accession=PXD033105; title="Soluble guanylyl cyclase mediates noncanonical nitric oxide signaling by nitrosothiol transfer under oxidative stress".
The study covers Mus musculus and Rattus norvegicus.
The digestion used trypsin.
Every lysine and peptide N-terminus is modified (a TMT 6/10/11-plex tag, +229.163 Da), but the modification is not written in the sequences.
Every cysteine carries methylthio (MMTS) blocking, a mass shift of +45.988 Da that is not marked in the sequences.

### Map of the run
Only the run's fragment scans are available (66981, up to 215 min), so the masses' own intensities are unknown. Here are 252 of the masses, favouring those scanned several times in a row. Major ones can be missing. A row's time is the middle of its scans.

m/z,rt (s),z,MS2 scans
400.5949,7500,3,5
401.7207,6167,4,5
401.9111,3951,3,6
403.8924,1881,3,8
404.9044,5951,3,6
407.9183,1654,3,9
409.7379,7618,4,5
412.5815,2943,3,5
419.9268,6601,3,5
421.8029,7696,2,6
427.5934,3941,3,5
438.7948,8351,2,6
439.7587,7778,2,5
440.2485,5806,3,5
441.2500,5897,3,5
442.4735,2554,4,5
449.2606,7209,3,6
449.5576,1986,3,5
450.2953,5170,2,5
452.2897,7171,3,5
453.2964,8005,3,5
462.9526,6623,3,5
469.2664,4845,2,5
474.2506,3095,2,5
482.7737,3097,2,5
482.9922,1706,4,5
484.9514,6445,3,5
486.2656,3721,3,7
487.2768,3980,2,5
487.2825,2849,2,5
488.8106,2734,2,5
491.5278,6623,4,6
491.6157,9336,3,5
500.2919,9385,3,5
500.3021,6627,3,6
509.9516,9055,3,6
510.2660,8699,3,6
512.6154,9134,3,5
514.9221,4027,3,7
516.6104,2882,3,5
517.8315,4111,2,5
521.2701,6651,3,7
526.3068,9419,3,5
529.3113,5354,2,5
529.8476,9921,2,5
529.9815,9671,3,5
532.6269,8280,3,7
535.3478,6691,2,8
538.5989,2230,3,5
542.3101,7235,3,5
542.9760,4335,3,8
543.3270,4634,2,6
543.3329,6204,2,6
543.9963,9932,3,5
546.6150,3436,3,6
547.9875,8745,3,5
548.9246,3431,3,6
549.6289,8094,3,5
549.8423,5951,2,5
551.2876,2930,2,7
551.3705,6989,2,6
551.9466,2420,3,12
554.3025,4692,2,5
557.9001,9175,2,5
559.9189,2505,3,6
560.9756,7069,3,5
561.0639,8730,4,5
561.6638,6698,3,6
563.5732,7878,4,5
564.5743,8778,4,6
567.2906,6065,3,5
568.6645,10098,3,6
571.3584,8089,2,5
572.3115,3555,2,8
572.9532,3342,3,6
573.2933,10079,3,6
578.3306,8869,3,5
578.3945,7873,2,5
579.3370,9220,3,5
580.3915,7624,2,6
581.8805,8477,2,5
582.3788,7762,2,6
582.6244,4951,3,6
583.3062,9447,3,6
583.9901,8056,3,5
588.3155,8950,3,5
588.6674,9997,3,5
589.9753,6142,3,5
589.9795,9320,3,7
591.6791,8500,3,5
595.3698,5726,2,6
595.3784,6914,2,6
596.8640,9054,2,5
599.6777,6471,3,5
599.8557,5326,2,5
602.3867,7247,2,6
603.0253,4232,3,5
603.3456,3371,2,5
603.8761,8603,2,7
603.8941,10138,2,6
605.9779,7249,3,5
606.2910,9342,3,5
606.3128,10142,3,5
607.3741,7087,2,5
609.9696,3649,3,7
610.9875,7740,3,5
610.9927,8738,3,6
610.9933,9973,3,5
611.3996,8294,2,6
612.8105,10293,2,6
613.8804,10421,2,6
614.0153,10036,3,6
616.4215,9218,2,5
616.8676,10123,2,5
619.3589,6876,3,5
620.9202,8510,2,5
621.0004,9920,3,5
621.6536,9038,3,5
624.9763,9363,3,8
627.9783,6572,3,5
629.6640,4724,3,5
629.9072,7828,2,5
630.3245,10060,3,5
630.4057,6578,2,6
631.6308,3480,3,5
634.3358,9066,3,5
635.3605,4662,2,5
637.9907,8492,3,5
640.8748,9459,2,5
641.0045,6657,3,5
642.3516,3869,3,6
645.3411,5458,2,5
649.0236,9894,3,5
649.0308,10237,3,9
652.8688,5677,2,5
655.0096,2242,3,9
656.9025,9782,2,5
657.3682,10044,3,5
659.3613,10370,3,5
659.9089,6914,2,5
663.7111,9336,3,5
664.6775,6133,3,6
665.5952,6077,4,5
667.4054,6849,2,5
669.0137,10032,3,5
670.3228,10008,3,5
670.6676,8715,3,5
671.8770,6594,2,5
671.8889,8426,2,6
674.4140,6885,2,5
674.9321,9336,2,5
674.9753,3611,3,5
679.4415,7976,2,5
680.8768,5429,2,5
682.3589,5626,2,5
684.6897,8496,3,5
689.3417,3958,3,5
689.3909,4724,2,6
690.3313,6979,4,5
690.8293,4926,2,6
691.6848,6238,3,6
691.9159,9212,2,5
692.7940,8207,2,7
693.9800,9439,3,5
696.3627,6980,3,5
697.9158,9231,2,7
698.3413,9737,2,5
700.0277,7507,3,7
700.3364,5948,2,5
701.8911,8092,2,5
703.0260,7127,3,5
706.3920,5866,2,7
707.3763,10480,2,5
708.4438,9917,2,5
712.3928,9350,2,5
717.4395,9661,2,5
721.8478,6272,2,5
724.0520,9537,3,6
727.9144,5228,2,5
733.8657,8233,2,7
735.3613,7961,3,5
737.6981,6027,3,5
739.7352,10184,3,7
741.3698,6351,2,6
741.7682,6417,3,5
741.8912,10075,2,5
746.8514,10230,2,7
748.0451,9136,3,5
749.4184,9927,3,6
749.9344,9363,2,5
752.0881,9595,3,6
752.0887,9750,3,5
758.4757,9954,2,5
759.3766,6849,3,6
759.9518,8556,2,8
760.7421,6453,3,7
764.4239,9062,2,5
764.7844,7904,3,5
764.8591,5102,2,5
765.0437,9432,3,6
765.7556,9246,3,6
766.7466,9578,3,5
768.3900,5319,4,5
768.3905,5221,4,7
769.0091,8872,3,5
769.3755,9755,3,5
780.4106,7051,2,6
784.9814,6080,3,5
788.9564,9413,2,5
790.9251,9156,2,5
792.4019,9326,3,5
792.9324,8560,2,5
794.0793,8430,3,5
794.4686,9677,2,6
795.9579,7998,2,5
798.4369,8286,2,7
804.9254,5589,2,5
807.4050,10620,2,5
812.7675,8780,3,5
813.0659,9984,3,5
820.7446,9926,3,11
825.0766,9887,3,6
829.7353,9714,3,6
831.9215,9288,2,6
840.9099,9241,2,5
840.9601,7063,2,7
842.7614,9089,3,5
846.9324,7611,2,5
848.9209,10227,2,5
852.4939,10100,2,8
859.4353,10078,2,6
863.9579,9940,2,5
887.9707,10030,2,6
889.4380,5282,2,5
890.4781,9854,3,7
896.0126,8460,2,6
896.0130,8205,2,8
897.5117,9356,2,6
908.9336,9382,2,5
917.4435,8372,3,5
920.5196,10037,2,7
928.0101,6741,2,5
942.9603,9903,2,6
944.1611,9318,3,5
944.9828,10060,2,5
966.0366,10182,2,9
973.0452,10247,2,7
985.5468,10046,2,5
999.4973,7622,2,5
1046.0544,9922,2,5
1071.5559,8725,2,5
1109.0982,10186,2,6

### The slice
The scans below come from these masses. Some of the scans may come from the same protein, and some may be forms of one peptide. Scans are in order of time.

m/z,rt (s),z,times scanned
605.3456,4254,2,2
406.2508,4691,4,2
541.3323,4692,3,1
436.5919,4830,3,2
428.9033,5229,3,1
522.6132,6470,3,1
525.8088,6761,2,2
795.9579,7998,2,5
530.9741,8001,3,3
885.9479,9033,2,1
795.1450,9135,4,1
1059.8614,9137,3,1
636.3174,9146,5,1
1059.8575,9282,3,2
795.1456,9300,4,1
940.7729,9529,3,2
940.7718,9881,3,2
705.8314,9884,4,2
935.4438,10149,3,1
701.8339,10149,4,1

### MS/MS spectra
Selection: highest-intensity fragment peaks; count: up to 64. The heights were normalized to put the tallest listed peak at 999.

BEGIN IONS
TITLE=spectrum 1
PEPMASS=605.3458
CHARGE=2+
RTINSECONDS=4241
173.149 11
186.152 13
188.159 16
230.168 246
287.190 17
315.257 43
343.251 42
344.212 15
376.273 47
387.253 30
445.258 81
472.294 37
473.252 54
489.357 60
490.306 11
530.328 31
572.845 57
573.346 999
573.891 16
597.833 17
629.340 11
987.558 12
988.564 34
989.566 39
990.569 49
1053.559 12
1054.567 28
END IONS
Fragment assignments: 376.27 is y1 | 489.36 is y2 | 287.19 is b1 | 344.21 is b2 | 473.25 is b3 | 445.26 is a3 | 573.35 is prec-CH4SO^2 | 230.17 is whole tag
Ranking:
1) GGEM(ox)TLK [90%]
Source protein: Protein NDRG2 (Ndrg2, Q8VBU2, Rattus norvegicus)

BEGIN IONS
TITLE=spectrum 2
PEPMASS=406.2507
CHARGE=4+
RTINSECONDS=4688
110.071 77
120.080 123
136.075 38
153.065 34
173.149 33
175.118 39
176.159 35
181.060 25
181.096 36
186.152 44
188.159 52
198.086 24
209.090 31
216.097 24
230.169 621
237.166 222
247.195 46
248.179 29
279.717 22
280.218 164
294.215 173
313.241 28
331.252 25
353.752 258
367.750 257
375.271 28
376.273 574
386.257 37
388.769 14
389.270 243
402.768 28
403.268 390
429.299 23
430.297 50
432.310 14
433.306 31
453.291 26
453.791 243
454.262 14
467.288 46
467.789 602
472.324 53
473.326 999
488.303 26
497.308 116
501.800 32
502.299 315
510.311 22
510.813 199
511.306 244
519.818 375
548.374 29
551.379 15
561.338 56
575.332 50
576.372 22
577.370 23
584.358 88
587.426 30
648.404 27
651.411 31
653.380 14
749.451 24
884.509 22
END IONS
Fragment assignments: 376.27 is y1 | 473.33 is y2 | 237.17 is y2^2 | 587.43 is b1 | 294.22 is b1^2 | 367.75 is b2^2 | 403.27 is b3^2 | 467.79 is b4^2 | 511.31 is b5^2 | 575.33 is b6^2 | 584.36 is y3-NH3 | 502.30 is b5-H2O^2 | 198.09 is internal SQ-H2O | 216.10 is internal SQ | 120.08 is imm F | 230.17 is whole tag
Ranking:
1) KFAESQPK [99%]
Source protein: Elongation factor 1-gamma (Eef1g, Q68FR6, Rattus norvegicus)

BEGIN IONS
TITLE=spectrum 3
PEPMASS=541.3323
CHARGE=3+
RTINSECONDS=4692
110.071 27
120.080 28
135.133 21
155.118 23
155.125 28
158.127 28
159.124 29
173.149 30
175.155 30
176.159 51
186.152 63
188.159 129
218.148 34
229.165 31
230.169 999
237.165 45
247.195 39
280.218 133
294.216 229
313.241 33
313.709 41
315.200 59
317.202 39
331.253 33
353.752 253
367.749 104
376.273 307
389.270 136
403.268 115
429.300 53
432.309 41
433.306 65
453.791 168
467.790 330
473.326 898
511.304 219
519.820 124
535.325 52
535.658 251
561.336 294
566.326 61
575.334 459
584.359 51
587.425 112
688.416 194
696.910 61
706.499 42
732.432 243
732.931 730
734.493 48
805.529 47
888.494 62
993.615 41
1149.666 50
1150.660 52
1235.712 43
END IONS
The same neutral mass as scan 2, in a different charge state and at about the same time. Recurring here: scan 2's b2^2, b3^2, b4^2, b5^2, b6^2, y1, y2 and y2^2.
Fragment assignments: 376.27 is y1 | 473.33 is y2 | 237.17 is y2^2 | 688.42 is y4 | 888.49 is y6 | 587.43 is b1 | 294.22 is b1^2 | 734.49 is b2 | 367.75 is b2^2 | 805.53 is b3 | 403.27 is b3^2 | 467.79 is b4^2 | 511.30 is b5^2 | 1149.67 is b6 | 575.33 is b6^2 | 584.36 is y3-NH3 | 566.33 is b6-H2O^2 | 706.50 is a2 | 535.33 is prec-H2O^3 | 535.66 is prec-NH3^3 | 120.08 is imm F | 230.17 is whole tag | 1150.66 is b6 13C
Ranking:
1) KFAESQPK [99%]
Source protein: Elongation factor 1-gamma (Eef1g, Q68FR6, Rattus norvegicus)

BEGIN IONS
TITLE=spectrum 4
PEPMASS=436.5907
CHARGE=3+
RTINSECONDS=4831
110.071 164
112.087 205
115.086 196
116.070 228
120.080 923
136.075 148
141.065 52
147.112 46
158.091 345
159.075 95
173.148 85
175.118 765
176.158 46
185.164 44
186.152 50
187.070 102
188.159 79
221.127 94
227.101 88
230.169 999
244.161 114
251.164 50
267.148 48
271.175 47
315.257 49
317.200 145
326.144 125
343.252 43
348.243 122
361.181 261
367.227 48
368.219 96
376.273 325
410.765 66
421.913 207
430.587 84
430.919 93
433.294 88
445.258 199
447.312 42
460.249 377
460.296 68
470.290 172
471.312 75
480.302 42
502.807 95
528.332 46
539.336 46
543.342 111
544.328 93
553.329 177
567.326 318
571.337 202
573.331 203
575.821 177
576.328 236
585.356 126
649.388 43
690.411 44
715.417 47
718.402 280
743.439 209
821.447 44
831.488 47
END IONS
Fragment assignments: 175.12 is y1 | 361.18 is y3 | 460.25 is y4 | 573.33 is y5 | 821.45 is y7 | 244.16 is b2^2 | 368.22 is b4^2 | 502.81 is b7^2 | 567.33 is b8^2 | 158.09 is y1-NH3 | 470.29 is b2-NH3 | 571.34 is b3-NH3 | 718.40 is b4-NH3 | 831.49 is b5-NH3 | 430.59 is prec-H2O^3 | 430.92 is prec-NH3^3 | 159.08 is internal GE-CO | 187.07 is internal GE | 112.09 is imm R-NH3 | 120.08 is imm F | 230.17 is whole tag
Ranking:
1) TRTFLVGER [99%]
Source protein: Elongation factor 1-gamma (Eef1g, Q68FR6, Rattus norvegicus)

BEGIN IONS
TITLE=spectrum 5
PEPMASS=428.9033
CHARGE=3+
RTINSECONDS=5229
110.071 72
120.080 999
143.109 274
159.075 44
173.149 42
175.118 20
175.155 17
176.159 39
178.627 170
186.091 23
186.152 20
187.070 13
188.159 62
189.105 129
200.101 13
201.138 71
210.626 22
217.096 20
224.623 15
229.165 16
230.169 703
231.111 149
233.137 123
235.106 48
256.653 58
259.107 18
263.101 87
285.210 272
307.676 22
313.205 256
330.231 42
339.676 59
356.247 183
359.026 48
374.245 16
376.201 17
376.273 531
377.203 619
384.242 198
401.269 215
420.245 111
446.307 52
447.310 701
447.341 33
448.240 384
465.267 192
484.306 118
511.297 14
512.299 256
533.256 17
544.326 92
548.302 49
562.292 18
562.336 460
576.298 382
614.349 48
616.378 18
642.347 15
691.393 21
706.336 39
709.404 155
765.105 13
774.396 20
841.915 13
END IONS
Fragment assignments: 376.27 is y1 | 447.31 is y2 | 562.34 is y3 | 709.40 is y4 | 377.20 is b1 | 448.24 is b2 | 576.30 is b3 | 544.33 is y3-H2O | 691.39 is y4-H2O | 384.24 is b2-CH4SO | 512.30 is b3-CH4SO | 706.34 is b4-NH3 | 774.40 is b5-CH4SO | 420.25 is a2 | 548.30 is a3 | 159.08 is internal DA-CO | 187.07 is internal DA | 200.10 is internal AQ | 235.11 is internal FD-CO | 263.10 is internal FD | 120.08 is imm F | 230.17 is whole tag
Ranking:
1) M(ox)AQFDAK [99%]
Source protein: Elongation factor 1-gamma (Eef1g, Q68FR6, Rattus norvegicus)

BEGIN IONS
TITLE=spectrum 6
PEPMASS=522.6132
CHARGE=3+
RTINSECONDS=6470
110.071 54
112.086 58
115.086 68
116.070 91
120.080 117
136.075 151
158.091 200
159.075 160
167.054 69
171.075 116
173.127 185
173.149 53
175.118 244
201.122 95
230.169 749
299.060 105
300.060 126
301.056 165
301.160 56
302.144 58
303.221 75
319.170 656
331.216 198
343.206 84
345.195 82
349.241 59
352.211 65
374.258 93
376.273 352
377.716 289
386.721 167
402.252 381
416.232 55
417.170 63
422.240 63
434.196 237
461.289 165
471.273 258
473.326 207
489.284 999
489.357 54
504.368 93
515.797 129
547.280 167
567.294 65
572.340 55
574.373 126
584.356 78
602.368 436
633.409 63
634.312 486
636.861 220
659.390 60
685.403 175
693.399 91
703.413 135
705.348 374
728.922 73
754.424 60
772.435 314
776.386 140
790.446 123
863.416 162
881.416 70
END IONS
Fragment assignments: 175.12 is y1 | 319.17 is y3 | 434.20 is y4 | 547.28 is y5 | 634.31 is y6 | 705.35 is y7 | 776.39 is y8 | 863.42 is y9 | 331.22 is b1 | 402.25 is b2 | 489.28 is b3 | 602.37 is b4 | 703.41 is b5 | 790.45 is b6 | 158.09 is y1-NH3 | 301.16 is y3-H2O | 302.14 is y3-NH3 | 417.17 is y4-NH3 | 471.27 is b3-H2O | 584.36 is b4-H2O | 685.40 is b5-H2O | 772.44 is b6-H2O | 303.22 is a1 | 374.26 is a2 | 461.29 is a3 | 574.37 is a4 | 159.08 is internal AS | 173.13 is internal SL-CO | 201.12 is internal SL | 112.09 is imm R-NH3 | 230.17 is whole tag
Ranking:
1) TASLTSAASIDGSR [99%]
Source protein: Protein NDRG2 (Ndrg2, Q8VBU2, Rattus norvegicus)

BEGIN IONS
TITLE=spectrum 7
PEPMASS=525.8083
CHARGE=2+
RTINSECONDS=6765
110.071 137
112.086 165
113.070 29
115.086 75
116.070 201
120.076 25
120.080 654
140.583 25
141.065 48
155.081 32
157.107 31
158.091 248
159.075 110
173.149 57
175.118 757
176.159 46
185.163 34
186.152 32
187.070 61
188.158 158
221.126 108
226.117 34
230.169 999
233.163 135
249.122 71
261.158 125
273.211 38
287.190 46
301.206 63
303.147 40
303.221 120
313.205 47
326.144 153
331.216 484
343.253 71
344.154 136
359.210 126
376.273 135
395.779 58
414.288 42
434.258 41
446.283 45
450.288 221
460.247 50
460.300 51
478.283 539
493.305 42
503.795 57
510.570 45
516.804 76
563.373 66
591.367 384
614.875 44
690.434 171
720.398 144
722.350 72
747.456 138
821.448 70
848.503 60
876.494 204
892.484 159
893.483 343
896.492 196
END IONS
Fragment assignments: 175.12 is y1 | 460.25 is y4 | 720.40 is y6 | 331.22 is b1 | 478.28 is b2 | 591.37 is b3 | 690.43 is b4 | 747.46 is b5 | 876.49 is b6 | 157.11 is y1-H2O | 158.09 is y1-NH3 | 344.15 is y3-NH3 | 303.22 is a1 | 450.29 is a2 | 563.37 is a3 | 848.50 is a6 | 516.80 is prec-H2O^2 | 159.08 is internal GE-CO | 187.07 is internal GE | 233.16 is internal FL-CO | 261.16 is internal FL | 112.09 is imm R-NH3 | 120.08 is imm F | 230.17 is whole tag
Ranking:
1) TFLVGER [98%]
Source protein: Elongation factor 1-gamma (Eef1g, Q68FR6, Rattus norvegicus)

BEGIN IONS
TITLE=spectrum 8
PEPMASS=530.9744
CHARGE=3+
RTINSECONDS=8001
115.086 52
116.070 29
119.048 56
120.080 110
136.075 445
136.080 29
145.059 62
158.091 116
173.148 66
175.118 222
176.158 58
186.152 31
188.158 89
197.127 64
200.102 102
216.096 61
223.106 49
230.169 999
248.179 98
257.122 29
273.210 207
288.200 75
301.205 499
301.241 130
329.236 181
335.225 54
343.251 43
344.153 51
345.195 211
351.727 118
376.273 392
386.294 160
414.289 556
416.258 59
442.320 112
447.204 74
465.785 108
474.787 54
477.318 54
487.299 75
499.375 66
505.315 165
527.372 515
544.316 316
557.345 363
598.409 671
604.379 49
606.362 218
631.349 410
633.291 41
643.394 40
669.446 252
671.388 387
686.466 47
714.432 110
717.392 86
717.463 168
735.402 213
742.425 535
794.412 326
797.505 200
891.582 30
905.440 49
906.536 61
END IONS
Fragment assignments: 175.12 is y1 | 288.20 is y2 | 416.26 is y3 | 487.30 is y4 | 544.32 is y5 | 631.35 is y6 | 794.41 is y7 | 301.21 is b1 | 414.29 is b2 | 527.37 is b3 | 598.41 is b4 | 669.45 is b5 | 797.51 is b6 | 158.09 is y1-NH3 | 905.44 is y8-NH3 | 273.21 is a1 | 386.29 is a2 | 499.38 is a3 | 145.06 is internal SG | 200.10 is internal AQ | 216.10 is internal SGA | 257.12 is internal GAQ | 344.15 is internal SGAQ | 136.08 is imm Y | 230.17 is whole tag
Ranking:
1) ALIAAQYSGAQIR [99%]
Source protein: Elongation factor 1-gamma (Eef1g, Q68FR6, Rattus norvegicus)

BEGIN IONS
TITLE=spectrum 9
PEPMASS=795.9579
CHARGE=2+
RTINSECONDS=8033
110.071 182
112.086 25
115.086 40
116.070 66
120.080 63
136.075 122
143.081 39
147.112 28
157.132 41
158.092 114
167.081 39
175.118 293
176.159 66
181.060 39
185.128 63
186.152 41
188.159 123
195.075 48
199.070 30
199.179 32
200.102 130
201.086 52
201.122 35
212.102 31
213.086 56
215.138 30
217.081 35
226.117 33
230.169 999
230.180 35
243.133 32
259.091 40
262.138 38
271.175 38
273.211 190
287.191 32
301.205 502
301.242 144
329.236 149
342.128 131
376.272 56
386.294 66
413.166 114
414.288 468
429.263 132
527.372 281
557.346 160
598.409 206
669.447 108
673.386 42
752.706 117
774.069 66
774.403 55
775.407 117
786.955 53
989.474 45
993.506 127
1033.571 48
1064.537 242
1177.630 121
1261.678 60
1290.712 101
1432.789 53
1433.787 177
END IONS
Same neutral mass as scan 8, at another charge. Shared peaks include scan 8's b1, b2, b3, b4, b5 and y1.
Fragment assignments: 175.12 is y1 | 993.51 is y9 | 1064.54 is y10 | 1177.63 is y11 | 1290.71 is y12 | 301.21 is b1 | 414.29 is b2 | 527.37 is b3 | 598.41 is b4 | 669.45 is b5 | 158.09 is y1-NH3 | 271.18 is y2-NH3 | 273.21 is a1 | 386.29 is a2 | 786.96 is prec-H2O^2 | 115.09 is internal AA-CO | 143.08 is internal AA | 157.13 is internal IA-CO | 185.13 is internal IA | 200.10 is internal AQ | 112.09 is imm R-NH3 | 136.08 is imm Y | 230.17 is whole tag
Ranking:
1) ALIAAQYSGAQIR [99%]
Source protein: Elongation factor 1-gamma (Eef1g, Q68FR6, Rattus norvegicus)

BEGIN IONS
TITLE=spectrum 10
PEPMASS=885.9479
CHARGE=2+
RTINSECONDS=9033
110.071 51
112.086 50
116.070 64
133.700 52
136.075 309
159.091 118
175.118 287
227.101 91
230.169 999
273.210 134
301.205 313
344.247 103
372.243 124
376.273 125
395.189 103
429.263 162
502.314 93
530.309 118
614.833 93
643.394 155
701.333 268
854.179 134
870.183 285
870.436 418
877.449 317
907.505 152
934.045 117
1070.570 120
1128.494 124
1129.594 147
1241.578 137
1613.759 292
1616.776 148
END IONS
Fragment assignments: 175.12 is y1 | 701.33 is y5 | 1128.49 is y8 | 1241.58 is y9 | 301.21 is b1 | 372.24 is b2 | 429.26 is b3 | 530.31 is b4 | 643.39 is b5 | 907.51 is b7 | 1070.57 is b8 | 273.21 is a1 | 344.25 is a2 | 502.31 is a4 | 227.10 is internal PE | 112.09 is imm R-NH3 | 136.08 is imm Y | 159.09 is imm W | 230.17 is whole tag
Ranking:
1) AAGTLYTYPENWR [99%]
Source protein: Elongation factor 1-gamma (Eef1g, Q68FR6, Rattus norvegicus)

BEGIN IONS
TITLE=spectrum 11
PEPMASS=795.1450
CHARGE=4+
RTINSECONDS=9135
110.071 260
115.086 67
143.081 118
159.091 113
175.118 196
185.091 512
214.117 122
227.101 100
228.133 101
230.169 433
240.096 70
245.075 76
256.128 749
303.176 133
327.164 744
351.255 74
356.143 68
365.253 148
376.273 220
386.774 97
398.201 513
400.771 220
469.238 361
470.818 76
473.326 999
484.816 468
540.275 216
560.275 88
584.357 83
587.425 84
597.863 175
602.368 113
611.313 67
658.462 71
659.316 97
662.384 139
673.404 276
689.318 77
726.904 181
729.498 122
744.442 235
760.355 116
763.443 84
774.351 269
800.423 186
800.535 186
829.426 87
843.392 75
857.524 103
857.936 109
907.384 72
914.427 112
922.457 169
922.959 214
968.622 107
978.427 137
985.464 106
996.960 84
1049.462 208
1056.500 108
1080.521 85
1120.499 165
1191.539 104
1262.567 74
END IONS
Fragment assignments: 376.27 is y1 | 473.33 is y2 | 602.37 is y3 | 673.40 is y4 | 744.44 is y5 | 857.52 is y6 | 587.43 is b1 | 658.46 is b2 | 729.50 is b3 | 365.25 is b3^2 | 800.54 is b4 | 400.77 is b4^2 | 968.62 is b6 | 484.82 is b6^2 | 597.86 is b8^2 | 662.38 is b9^2 | 726.90 is b10^2 | 800.42 is b11^2 | 857.94 is b12^2 | 922.46 is b13^2 | 996.96 is b14^2 | 584.36 is y3-H2O | 659.32 is y10-NH3^2 | 214.12 is internal AAA | 356.14 is internal PEE | 230.17 is whole tag | 922.96 is b13^2 13C
Ranking:
1) KAAAPAPEEEM(ox)DECEQALAAEPK [99%]
Source protein: Elongation factor 1-gamma (Eef1g, Q68FR6, Rattus norvegicus)

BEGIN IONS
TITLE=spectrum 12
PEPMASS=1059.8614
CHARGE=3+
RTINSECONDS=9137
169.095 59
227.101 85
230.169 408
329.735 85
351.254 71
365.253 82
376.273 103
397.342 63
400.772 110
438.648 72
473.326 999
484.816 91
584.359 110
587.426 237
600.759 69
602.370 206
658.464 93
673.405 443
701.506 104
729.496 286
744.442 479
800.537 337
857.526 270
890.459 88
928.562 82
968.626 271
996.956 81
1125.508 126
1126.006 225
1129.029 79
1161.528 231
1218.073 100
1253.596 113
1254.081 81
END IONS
Same neutral mass as scan 11, at another charge and at about the same time. The peaks in common include that scan's b6^2, b14^2, y1, y2, y3, y4, y5 and y6.
Fragment assignments: 376.27 is y1 | 473.33 is y2 | 602.37 is y3 | 673.41 is y4 | 744.44 is y5 | 857.53 is y6 | 928.56 is y7 | 587.43 is b1 | 658.46 is b2 | 329.74 is b2^2 | 729.50 is b3 | 365.25 is b3^2 | 800.54 is b4 | 400.77 is b4^2 | 968.63 is b6 | 484.82 is b6^2 | 996.96 is b14^2 | 1125.51 is b16^2 | 584.36 is y3-H2O | 701.51 is a3 | 169.10 is internal AP | 227.10 is internal PE | 230.17 is whole tag | 1126.01 is b16^2 13C
Ranking:
1) KAAAPAPEEEM(ox)DECEQALAAEPK [99%]
Source protein: Elongation factor 1-gamma (Eef1g, Q68FR6, Rattus norvegicus)

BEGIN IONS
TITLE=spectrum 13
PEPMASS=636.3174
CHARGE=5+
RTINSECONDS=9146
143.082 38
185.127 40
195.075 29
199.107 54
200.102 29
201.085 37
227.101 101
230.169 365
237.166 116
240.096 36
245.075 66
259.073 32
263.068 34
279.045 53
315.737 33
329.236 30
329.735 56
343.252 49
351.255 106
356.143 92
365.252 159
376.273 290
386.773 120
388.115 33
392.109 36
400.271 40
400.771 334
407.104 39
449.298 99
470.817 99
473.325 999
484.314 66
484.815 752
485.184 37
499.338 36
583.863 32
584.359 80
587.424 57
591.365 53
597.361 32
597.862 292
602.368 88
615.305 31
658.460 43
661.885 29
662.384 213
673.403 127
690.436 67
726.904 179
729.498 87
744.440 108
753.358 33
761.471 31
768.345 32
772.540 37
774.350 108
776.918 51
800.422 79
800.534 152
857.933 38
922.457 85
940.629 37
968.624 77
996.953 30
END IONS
The same neutral mass as scan 11, in a different charge state and at about the same time. The peaks in common include scan 11's b12^2, b13^2, b14^2, y1, y2, y3, y4 and y5.
Fragment assignments: 376.27 is y1 | 473.33 is y2 | 237.17 is y2^2 | 602.37 is y3 | 673.40 is y4 | 744.44 is y5 | 587.42 is b1 | 658.46 is b2 | 329.74 is b2^2 | 729.50 is b3 | 365.25 is b3^2 | 800.53 is b4 | 400.77 is b4^2 | 449.30 is b5^2 | 968.62 is b6 | 484.82 is b6^2 | 597.86 is b8^2 | 662.38 is b9^2 | 726.90 is b10^2 | 800.42 is b11^2 | 857.93 is b12^2 | 922.46 is b13^2 | 996.95 is b14^2 | 584.36 is y3-H2O | 772.54 is a4 | 940.63 is a6 | 143.08 is internal AA | 185.13 is internal AL | 199.11 is internal PE-CO | 200.10 is internal QA | 201.09 is internal AE | 227.10 is internal PE | 245.08 is internal DE | 263.07 is internal M(ox)D | 279.05 is internal EC | 356.14 is internal PEE | 392.11 is internal EM(ox)D | 407.10 is internal CEQ | 485.18 is internal PEEE | 230.17 is whole tag
Ranking:
1) KAAAPAPEEEM(ox)DECEQALAAEPK [99%]
Source protein: Elongation factor 1-gamma (Eef1g, Q68FR6, Rattus norvegicus)

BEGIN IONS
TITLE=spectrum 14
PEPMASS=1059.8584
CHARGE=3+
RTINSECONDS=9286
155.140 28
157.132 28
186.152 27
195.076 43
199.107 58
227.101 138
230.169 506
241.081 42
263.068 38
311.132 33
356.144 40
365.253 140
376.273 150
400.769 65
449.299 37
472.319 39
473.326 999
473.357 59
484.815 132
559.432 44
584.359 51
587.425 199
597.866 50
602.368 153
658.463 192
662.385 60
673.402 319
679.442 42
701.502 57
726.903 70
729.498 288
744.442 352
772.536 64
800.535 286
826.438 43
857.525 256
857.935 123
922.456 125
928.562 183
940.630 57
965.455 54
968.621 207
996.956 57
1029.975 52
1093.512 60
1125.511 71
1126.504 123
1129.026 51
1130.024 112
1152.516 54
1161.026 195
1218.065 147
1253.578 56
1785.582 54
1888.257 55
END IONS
The same neutral mass as scan 11, in a different charge state, but 3 min later. Shared peaks include scan 11's b13^2, b14^2, y1, y2, y3, y4, y5 and y6.
Fragment assignments: 376.27 is y1 | 473.33 is y2 | 602.37 is y3 | 673.40 is y4 | 744.44 is y5 | 857.53 is y6 | 928.56 is y7 | 587.43 is b1 | 658.46 is b2 | 729.50 is b3 | 365.25 is b3^2 | 800.54 is b4 | 400.77 is b4^2 | 449.30 is b5^2 | 968.62 is b6 | 484.82 is b6^2 | 597.87 is b8^2 | 662.39 is b9^2 | 726.90 is b10^2 | 857.94 is b12^2 | 922.46 is b13^2 | 996.96 is b14^2 | 1125.51 is b16^2 | 1161.03 is b17^2 | 584.36 is y3-H2O | 1152.52 is b17-NH3^2 | 559.43 is a1 | 701.50 is a3 | 772.54 is a4 | 940.63 is a6 | 199.11 is internal PE-CO | 227.10 is internal PE | 263.07 is internal M(ox)D | 356.14 is internal PEE | 230.17 is whole tag
Ranking:
1) KAAAPAPEEEM(ox)DECEQALAAEPK [99%]
Source protein: Elongation factor 1-gamma (Eef1g, Q68FR6, Rattus norvegicus)

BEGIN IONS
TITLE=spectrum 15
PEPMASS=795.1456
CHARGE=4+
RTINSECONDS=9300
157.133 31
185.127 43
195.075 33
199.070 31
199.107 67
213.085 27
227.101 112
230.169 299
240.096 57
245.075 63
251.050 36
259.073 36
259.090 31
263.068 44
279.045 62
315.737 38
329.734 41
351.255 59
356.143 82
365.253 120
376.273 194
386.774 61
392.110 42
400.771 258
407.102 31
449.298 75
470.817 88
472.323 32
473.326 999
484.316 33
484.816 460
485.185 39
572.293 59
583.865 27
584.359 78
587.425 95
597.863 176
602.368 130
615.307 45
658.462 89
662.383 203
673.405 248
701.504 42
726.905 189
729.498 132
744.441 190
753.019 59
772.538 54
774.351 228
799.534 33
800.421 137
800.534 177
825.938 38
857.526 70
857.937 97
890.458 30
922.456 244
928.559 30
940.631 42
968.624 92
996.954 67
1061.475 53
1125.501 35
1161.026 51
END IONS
The same neutral mass as scan 14, at another charge and at about the same time. Shared peaks include scan 14's b17^2, y1, y2, y3, y4, y5, y6 and y7.
Fragment assignments: 376.27 is y1 | 473.33 is y2 | 602.37 is y3 | 673.41 is y4 | 744.44 is y5 | 857.53 is y6 | 928.56 is y7 | 587.43 is b1 | 658.46 is b2 | 329.73 is b2^2 | 729.50 is b3 | 365.25 is b3^2 | 800.53 is b4 | 400.77 is b4^2 | 449.30 is b5^2 | 968.62 is b6 | 484.82 is b6^2 | 597.86 is b8^2 | 662.38 is b9^2 | 726.91 is b10^2 | 800.42 is b11^2 | 857.94 is b12^2 | 922.46 is b13^2 | 996.95 is b14^2 | 1061.48 is b15^2 | 1125.50 is b16^2 | 1161.03 is b17^2 | 584.36 is y3-H2O | 701.50 is a3 | 772.54 is a4 | 940.63 is a6 | 157.13 is internal AL-CO | 185.13 is internal AL | 199.11 is internal PE-CO | 227.10 is internal PE | 245.08 is internal DE | 251.05 is internal EC-CO | 259.09 is internal EE | 263.07 is internal M(ox)D | 279.05 is internal EC | 356.14 is internal PEE | 392.11 is internal EM(ox)D | 407.10 is internal CEQ | 485.19 is internal PEEE | 230.17 is whole tag
Ranking:
1) KAAAPAPEEEM(ox)DECEQALAAEPK [99%]
Source protein: Elongation factor 1-gamma (Eef1g, Q68FR6, Rattus norvegicus)

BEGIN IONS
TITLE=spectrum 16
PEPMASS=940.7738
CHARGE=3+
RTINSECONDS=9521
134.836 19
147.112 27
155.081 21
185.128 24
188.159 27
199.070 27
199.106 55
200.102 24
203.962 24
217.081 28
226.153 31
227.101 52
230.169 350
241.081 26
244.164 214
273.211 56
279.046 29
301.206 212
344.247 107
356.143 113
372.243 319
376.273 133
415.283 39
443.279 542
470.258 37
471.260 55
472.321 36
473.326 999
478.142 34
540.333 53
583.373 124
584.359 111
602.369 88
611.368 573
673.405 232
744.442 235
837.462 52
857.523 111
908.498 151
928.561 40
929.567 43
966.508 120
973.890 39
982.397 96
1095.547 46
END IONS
Against scan 13, this peptide measures about 357.25 Da lighter. The peaks in common include that scan's y1, y2, y3, y4 and y5. Shifted by that mass: scan 13's b2 to 301.21 (b1 here), b3 to 372.24 (b2 here), b4 to 443.28 (b3 here), b6 to 611.37 (b5 here).
Fragment assignments: 376.27 is y1 | 473.33 is y2 | 602.37 is y3 | 673.41 is y4 | 744.44 is y5 | 857.52 is y6 | 928.56 is y7 | 301.21 is b1 | 372.24 is b2 | 443.28 is b3 | 540.33 is b4 | 611.37 is b5 | 837.46 is b7 | 966.51 is b8 | 1095.55 is b9 | 584.36 is y3-H2O | 273.21 is a1 | 344.25 is a2 | 415.28 is a3 | 583.37 is a5 | 185.13 is internal AL | 199.11 is internal PE-CO | 200.10 is internal QA | 227.10 is internal PE | 279.05 is internal EC | 356.14 is internal PEE | 478.14 is internal CEQA | 230.17 is whole tag | 929.57 is y7 13C
Ranking:
1) AAAPAPEEEM(ox)DECEQALAAEPK [99%]
Source protein: Elongation factor 1-gamma (Eef1g, Q68FR6, Rattus norvegicus)

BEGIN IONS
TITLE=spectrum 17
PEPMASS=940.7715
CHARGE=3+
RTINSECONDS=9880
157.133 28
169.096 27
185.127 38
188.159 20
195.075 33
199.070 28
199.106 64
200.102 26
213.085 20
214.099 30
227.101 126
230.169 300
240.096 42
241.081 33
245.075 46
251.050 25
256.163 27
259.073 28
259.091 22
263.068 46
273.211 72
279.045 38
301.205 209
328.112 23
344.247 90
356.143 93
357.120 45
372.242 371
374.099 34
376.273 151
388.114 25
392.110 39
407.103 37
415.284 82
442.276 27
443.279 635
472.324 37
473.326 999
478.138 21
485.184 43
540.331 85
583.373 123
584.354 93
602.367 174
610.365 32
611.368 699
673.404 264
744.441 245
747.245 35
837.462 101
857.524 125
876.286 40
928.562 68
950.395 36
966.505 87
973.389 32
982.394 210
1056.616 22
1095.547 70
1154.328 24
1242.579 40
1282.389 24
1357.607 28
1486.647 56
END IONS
The same precursor as scan 16, but 6 min later. Shared peaks include scan 16's b9, y1, y2, y3, y4, y5, y6 and y7.
Fragment assignments: 376.27 is y1 | 473.33 is y2 | 602.37 is y3 | 673.40 is y4 | 744.44 is y5 | 857.52 is y6 | 928.56 is y7 | 1056.62 is y8 | 301.21 is b1 | 372.24 is b2 | 443.28 is b3 | 540.33 is b4 | 611.37 is b5 | 837.46 is b7 | 966.51 is b8 | 1095.55 is b9 | 1242.58 is b10 | 1357.61 is b11 | 1486.65 is b12 | 584.35 is y3-H2O | 273.21 is a1 | 344.25 is a2 | 415.28 is a3 | 583.37 is a5 | 157.13 is internal AL-CO | 169.10 is internal AP | 185.13 is internal AL | 199.11 is internal PE-CO | 200.10 is internal QA | 227.10 is internal PE | 241.08 is internal EE-H2O | 245.08 is internal DE | 251.05 is internal EC-CO | 256.16 is internal ALA | 259.09 is internal EE | 263.07 is internal M(ox)D | 279.05 is internal EC | 356.14 is internal PEE | 374.10 is internal EM(ox)D-H2O | 392.11 is internal EM(ox)D | 407.10 is internal CEQ | 478.14 is internal CEQA | 485.18 is internal PEEE | 747.25 is internal PEEEM(ox)D | 230.17 is whole tag
Ranking:
1) AAAPAPEEEM(ox)DECEQALAAEPK [99%]
Source protein: Elongation factor 1-gamma (Eef1g, Q68FR6, Rattus norvegicus)

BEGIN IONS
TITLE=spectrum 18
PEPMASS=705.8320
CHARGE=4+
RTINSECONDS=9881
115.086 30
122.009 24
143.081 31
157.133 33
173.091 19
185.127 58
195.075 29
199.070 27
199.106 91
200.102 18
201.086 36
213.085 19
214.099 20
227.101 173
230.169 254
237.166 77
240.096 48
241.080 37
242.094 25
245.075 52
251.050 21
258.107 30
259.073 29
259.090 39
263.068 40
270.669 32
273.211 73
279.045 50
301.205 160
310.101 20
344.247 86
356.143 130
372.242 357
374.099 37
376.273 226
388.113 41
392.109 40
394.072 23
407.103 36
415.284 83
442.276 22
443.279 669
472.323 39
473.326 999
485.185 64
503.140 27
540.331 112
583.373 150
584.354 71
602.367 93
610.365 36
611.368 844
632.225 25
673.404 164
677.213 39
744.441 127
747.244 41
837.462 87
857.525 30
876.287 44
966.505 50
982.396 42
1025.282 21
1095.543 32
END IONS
Same neutral mass as scan 16, in a different charge state, but 6 min later. The peaks in common include that scan's b8, b9, y1, y2, y3, y4, y5 and y6.
Fragment assignments: 376.27 is y1 | 473.33 is y2 | 237.17 is y2^2 | 602.37 is y3 | 673.40 is y4 | 744.44 is y5 | 857.53 is y6 | 301.21 is b1 | 372.24 is b2 | 443.28 is b3 | 540.33 is b4 | 611.37 is b5 | 837.46 is b7 | 966.51 is b8 | 1095.54 is b9 | 584.35 is y3-H2O | 273.21 is a1 | 344.25 is a2 | 415.28 is a3 | 583.37 is a5 | 115.09 is internal AA-CO | 143.08 is internal AA | 157.13 is internal AL-CO | 173.09 is internal AE-CO | 185.13 is internal AL | 199.11 is internal PE-CO | 200.10 is internal QA | 201.09 is internal AE | 227.10 is internal PE | 240.10 is internal EQ-H2O | 241.08 is internal EE-H2O | 245.08 is internal DE | 251.05 is internal EC-CO | 258.11 is internal EQ | 259.09 is internal EE | 263.07 is internal M(ox)D | 279.05 is internal EC | 356.14 is internal PEE | 374.10 is internal EM(ox)D-H2O | 392.11 is internal EM(ox)D | 394.07 is internal DEC | 407.10 is internal CEQ | 485.19 is internal PEEE | 747.24 is internal PEEEM(ox)D | 230.17 is whole tag
Ranking:
1) AAAPAPEEEM(ox)DECEQALAAEPK [99%]
Source protein: Elongation factor 1-gamma (Eef1g, Q68FR6, Rattus norvegicus)

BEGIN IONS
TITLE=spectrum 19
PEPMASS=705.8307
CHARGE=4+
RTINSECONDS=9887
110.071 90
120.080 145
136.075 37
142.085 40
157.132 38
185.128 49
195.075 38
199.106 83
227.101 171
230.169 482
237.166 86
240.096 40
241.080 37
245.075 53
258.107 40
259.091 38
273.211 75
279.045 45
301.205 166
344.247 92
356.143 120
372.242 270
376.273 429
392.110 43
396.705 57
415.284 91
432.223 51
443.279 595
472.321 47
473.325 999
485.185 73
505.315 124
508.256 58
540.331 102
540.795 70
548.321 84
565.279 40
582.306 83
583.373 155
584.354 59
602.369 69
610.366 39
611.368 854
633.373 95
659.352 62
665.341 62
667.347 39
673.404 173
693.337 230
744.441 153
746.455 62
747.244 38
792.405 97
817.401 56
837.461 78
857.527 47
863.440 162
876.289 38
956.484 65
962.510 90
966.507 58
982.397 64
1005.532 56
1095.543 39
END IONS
The same neutral mass as scan 17, at another charge and at about the same time. Recurring here: scan 17's b8, b9, y1, y2, y3, y4, y5 and y6.
Fragment assignments: 376.27 is y1 | 473.33 is y2 | 237.17 is y2^2 | 602.37 is y3 | 673.40 is y4 | 744.44 is y5 | 857.53 is y6 | 301.21 is b1 | 372.24 is b2 | 443.28 is b3 | 540.33 is b4 | 611.37 is b5 | 837.46 is b7 | 966.51 is b8 | 1095.54 is b9 | 584.35 is y3-H2O | 273.21 is a1 | 344.25 is a2 | 415.28 is a3 | 583.37 is a5 | 157.13 is internal AL-CO | 185.13 is internal AL | 199.11 is internal PE-CO | 227.10 is internal PE | 240.10 is internal EQ-H2O | 241.08 is internal EE-H2O | 245.08 is internal DE | 258.11 is internal EQ | 259.09 is internal EE | 279.05 is internal EC | 356.14 is internal PEE | 392.11 is internal EM(ox)D | 485.19 is internal PEEE | 747.24 is internal PEEEM(ox)D | 230.17 is whole tag
Ranking:
1) AAAPAPEEEM(ox)DECEQALAAEPK [99%]
Source protein: Elongation factor 1-gamma (Eef1g, Q68FR6, Rattus norvegicus)
Probable second peptide in the scan: YDGQVAVFGSDLQEK [z=3] - 505.32 is y2 | 508.26 is b2 | 565.28 is b3 | 633.37 is y3 | 693.34 is b4 | 746.46 is y4 | 792.41 is b5 | 863.44 is b6 | 962.51 is b7 | 1005.53 is y7

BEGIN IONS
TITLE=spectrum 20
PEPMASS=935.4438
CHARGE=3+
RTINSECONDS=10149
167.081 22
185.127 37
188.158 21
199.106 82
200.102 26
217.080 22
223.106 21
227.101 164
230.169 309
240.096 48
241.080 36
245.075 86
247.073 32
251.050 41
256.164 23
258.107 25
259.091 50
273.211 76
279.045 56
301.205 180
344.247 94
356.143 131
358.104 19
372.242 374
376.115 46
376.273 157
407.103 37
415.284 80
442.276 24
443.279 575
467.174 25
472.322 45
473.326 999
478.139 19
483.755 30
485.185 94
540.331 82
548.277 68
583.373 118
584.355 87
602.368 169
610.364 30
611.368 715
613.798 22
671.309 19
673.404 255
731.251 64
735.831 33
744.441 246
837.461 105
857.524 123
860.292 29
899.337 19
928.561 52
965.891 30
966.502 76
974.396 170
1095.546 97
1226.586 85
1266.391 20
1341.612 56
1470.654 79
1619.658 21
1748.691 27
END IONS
Against scan 17, this peptide measures about 15.98 Da lighter. Shared peaks include that scan's b9, y1, y2, y3, y4, y5, y6 and y7. Shifted by that mass: that scan's b10 to 1226.59, b11 to 1341.61, b12 to 1470.65.
Fragment assignments: 376.27 is y1 | 473.33 is y2 | 602.37 is y3 | 673.40 is y4 | 744.44 is y5 | 857.52 is y6 | 928.56 is y7 | 301.21 is b1 | 372.24 is b2 | 443.28 is b3 | 540.33 is b4 | 611.37 is b5 | 837.46 is b7 | 966.50 is b8 | 1095.55 is b9 | 1226.59 is b10 | 1341.61 is b11 | 1470.65 is b12 | 1619.66 is b13 | 1748.69 is b14 | 584.36 is y3-H2O | 273.21 is a1 | 344.25 is a2 | 415.28 is a3 | 583.37 is a5 | 185.13 is internal AL | 199.11 is internal PE-CO | 200.10 is internal QA | 217.08 is internal DE-CO | 227.10 is internal PE | 240.10 is internal EQ-H2O | 241.08 is internal EE-H2O | 245.08 is internal DE | 247.07 is internal MD | 251.05 is internal EC-CO | 256.16 is internal ALA | 258.11 is internal EQ | 259.09 is internal EE | 279.05 is internal EC | 356.14 is internal PEE | 358.10 is internal EMD-H2O | 376.12 is internal EMD | 407.10 is internal CEQ | 478.14 is internal CEQA | 485.19 is internal PEEE | 731.25 is internal PEEEMD | 230.17 is whole tag
Ranking:
1) AAAPAPEEEMDECEQALAAEPK [99%]
Source protein: Elongation factor 1-gamma (Eef1g, Q68FR6, Rattus norvegicus)

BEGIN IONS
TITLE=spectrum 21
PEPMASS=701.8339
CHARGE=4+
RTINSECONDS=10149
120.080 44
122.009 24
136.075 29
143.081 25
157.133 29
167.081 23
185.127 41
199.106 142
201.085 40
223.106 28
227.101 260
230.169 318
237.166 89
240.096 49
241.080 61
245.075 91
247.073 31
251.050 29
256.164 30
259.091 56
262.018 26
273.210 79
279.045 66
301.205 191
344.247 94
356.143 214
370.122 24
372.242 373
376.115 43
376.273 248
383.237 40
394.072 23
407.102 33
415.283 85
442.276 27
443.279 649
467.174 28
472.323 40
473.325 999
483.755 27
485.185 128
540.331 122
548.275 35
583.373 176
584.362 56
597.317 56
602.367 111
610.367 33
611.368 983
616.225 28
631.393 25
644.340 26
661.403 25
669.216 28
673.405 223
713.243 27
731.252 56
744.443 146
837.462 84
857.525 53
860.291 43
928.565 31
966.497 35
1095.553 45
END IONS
The same neutral mass as scan 20, at another charge and at about the same time. Recurring here: scan 20's b9, y1, y2, y3, y4, y5, y6 and y7.
Fragment assignments: 376.27 is y1 | 473.33 is y2 | 237.17 is y2^2 | 602.37 is y3 | 673.41 is y4 | 744.44 is y5 | 857.53 is y6 | 928.57 is y7 | 301.21 is b1 | 372.24 is b2 | 443.28 is b3 | 540.33 is b4 | 611.37 is b5 | 837.46 is b7 | 966.50 is b8 | 1095.55 is b9 | 584.36 is y3-H2O | 273.21 is a1 | 344.25 is a2 | 415.28 is a3 | 583.37 is a5 | 143.08 is internal AA | 157.13 is internal AL-CO | 185.13 is internal AL | 199.11 is internal PE-CO | 201.09 is internal AE | 227.10 is internal PE | 241.08 is internal EE-H2O | 245.08 is internal DE | 247.07 is internal MD | 251.05 is internal EC-CO | 256.16 is internal ALA | 259.09 is internal EE | 279.05 is internal EC | 356.14 is internal PEE | 376.12 is internal EMD | 394.07 is internal DEC | 407.10 is internal CEQ | 485.19 is internal PEEE | 616.23 is internal PEEEM | 731.25 is internal PEEEMD | 230.17 is whole tag
Ranking:
1) AAAPAPEEEMDECEQALAAEPK [99%]
Source protein: Elongation factor 1-gamma (Eef1g, Q68FR6, Rattus norvegicus)

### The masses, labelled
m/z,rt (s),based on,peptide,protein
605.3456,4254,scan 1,GGEM(ox)TLK,Ndrg2
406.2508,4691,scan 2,KFAESQPK,Eef1g
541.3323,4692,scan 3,KFAESQPK,Eef1g
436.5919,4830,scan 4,TRTFLVGER,Eef1g
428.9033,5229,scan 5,M(ox)AQFDAK,Eef1g
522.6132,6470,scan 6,TASLTSAASIDGSR,Ndrg2
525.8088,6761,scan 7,TFLVGER,Eef1g
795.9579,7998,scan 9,ALIAAQYSGAQIR,Eef1g
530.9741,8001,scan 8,ALIAAQYSGAQIR,Eef1g
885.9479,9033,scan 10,AAGTLYTYPENWR,Eef1g
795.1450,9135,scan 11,KAAAPAPEEEM(ox)DECEQALAAEPK,Eef1g
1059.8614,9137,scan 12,KAAAPAPEEEM(ox)DECEQALAAEPK,Eef1g
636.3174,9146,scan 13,KAAAPAPEEEM(ox)DECEQALAAEPK,Eef1g
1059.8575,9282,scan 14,KAAAPAPEEEM(ox)DECEQALAAEPK,Eef1g
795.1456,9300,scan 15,KAAAPAPEEEM(ox)DECEQALAAEPK,Eef1g
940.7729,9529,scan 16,AAAPAPEEEM(ox)DECEQALAAEPK,Eef1g
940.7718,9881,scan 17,AAAPAPEEEM(ox)DECEQALAAEPK,Eef1g
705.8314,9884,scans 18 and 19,AAAPAPEEEM(ox)DECEQALAAEPK,Eef1g
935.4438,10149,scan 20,AAAPAPEEEMDECEQALAAEPK,Eef1g
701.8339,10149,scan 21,AAAPAPEEEMDECEQALAAEPK,Eef1g

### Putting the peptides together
- Scans 1 and 6: 2 peptides of Protein NDRG2 (Ndrg2, Q8VBU2, Rattus norvegicus). These scans cover residues 248-254 and 330-343 of its 371 residues.
- Scans 2, 3, 4, 5, 7, 8, 9, 10, 11, 12, 13, 14, 15, 16, 17, 18, 19, 20 and 21: 8 peptides of Elongation factor 1-gamma (Eef1g, Q68FR6, Rattus norvegicus). These scans cover residues 2-14, 18-30, 148-156, 213-227 and 253-275 of its 437 residues.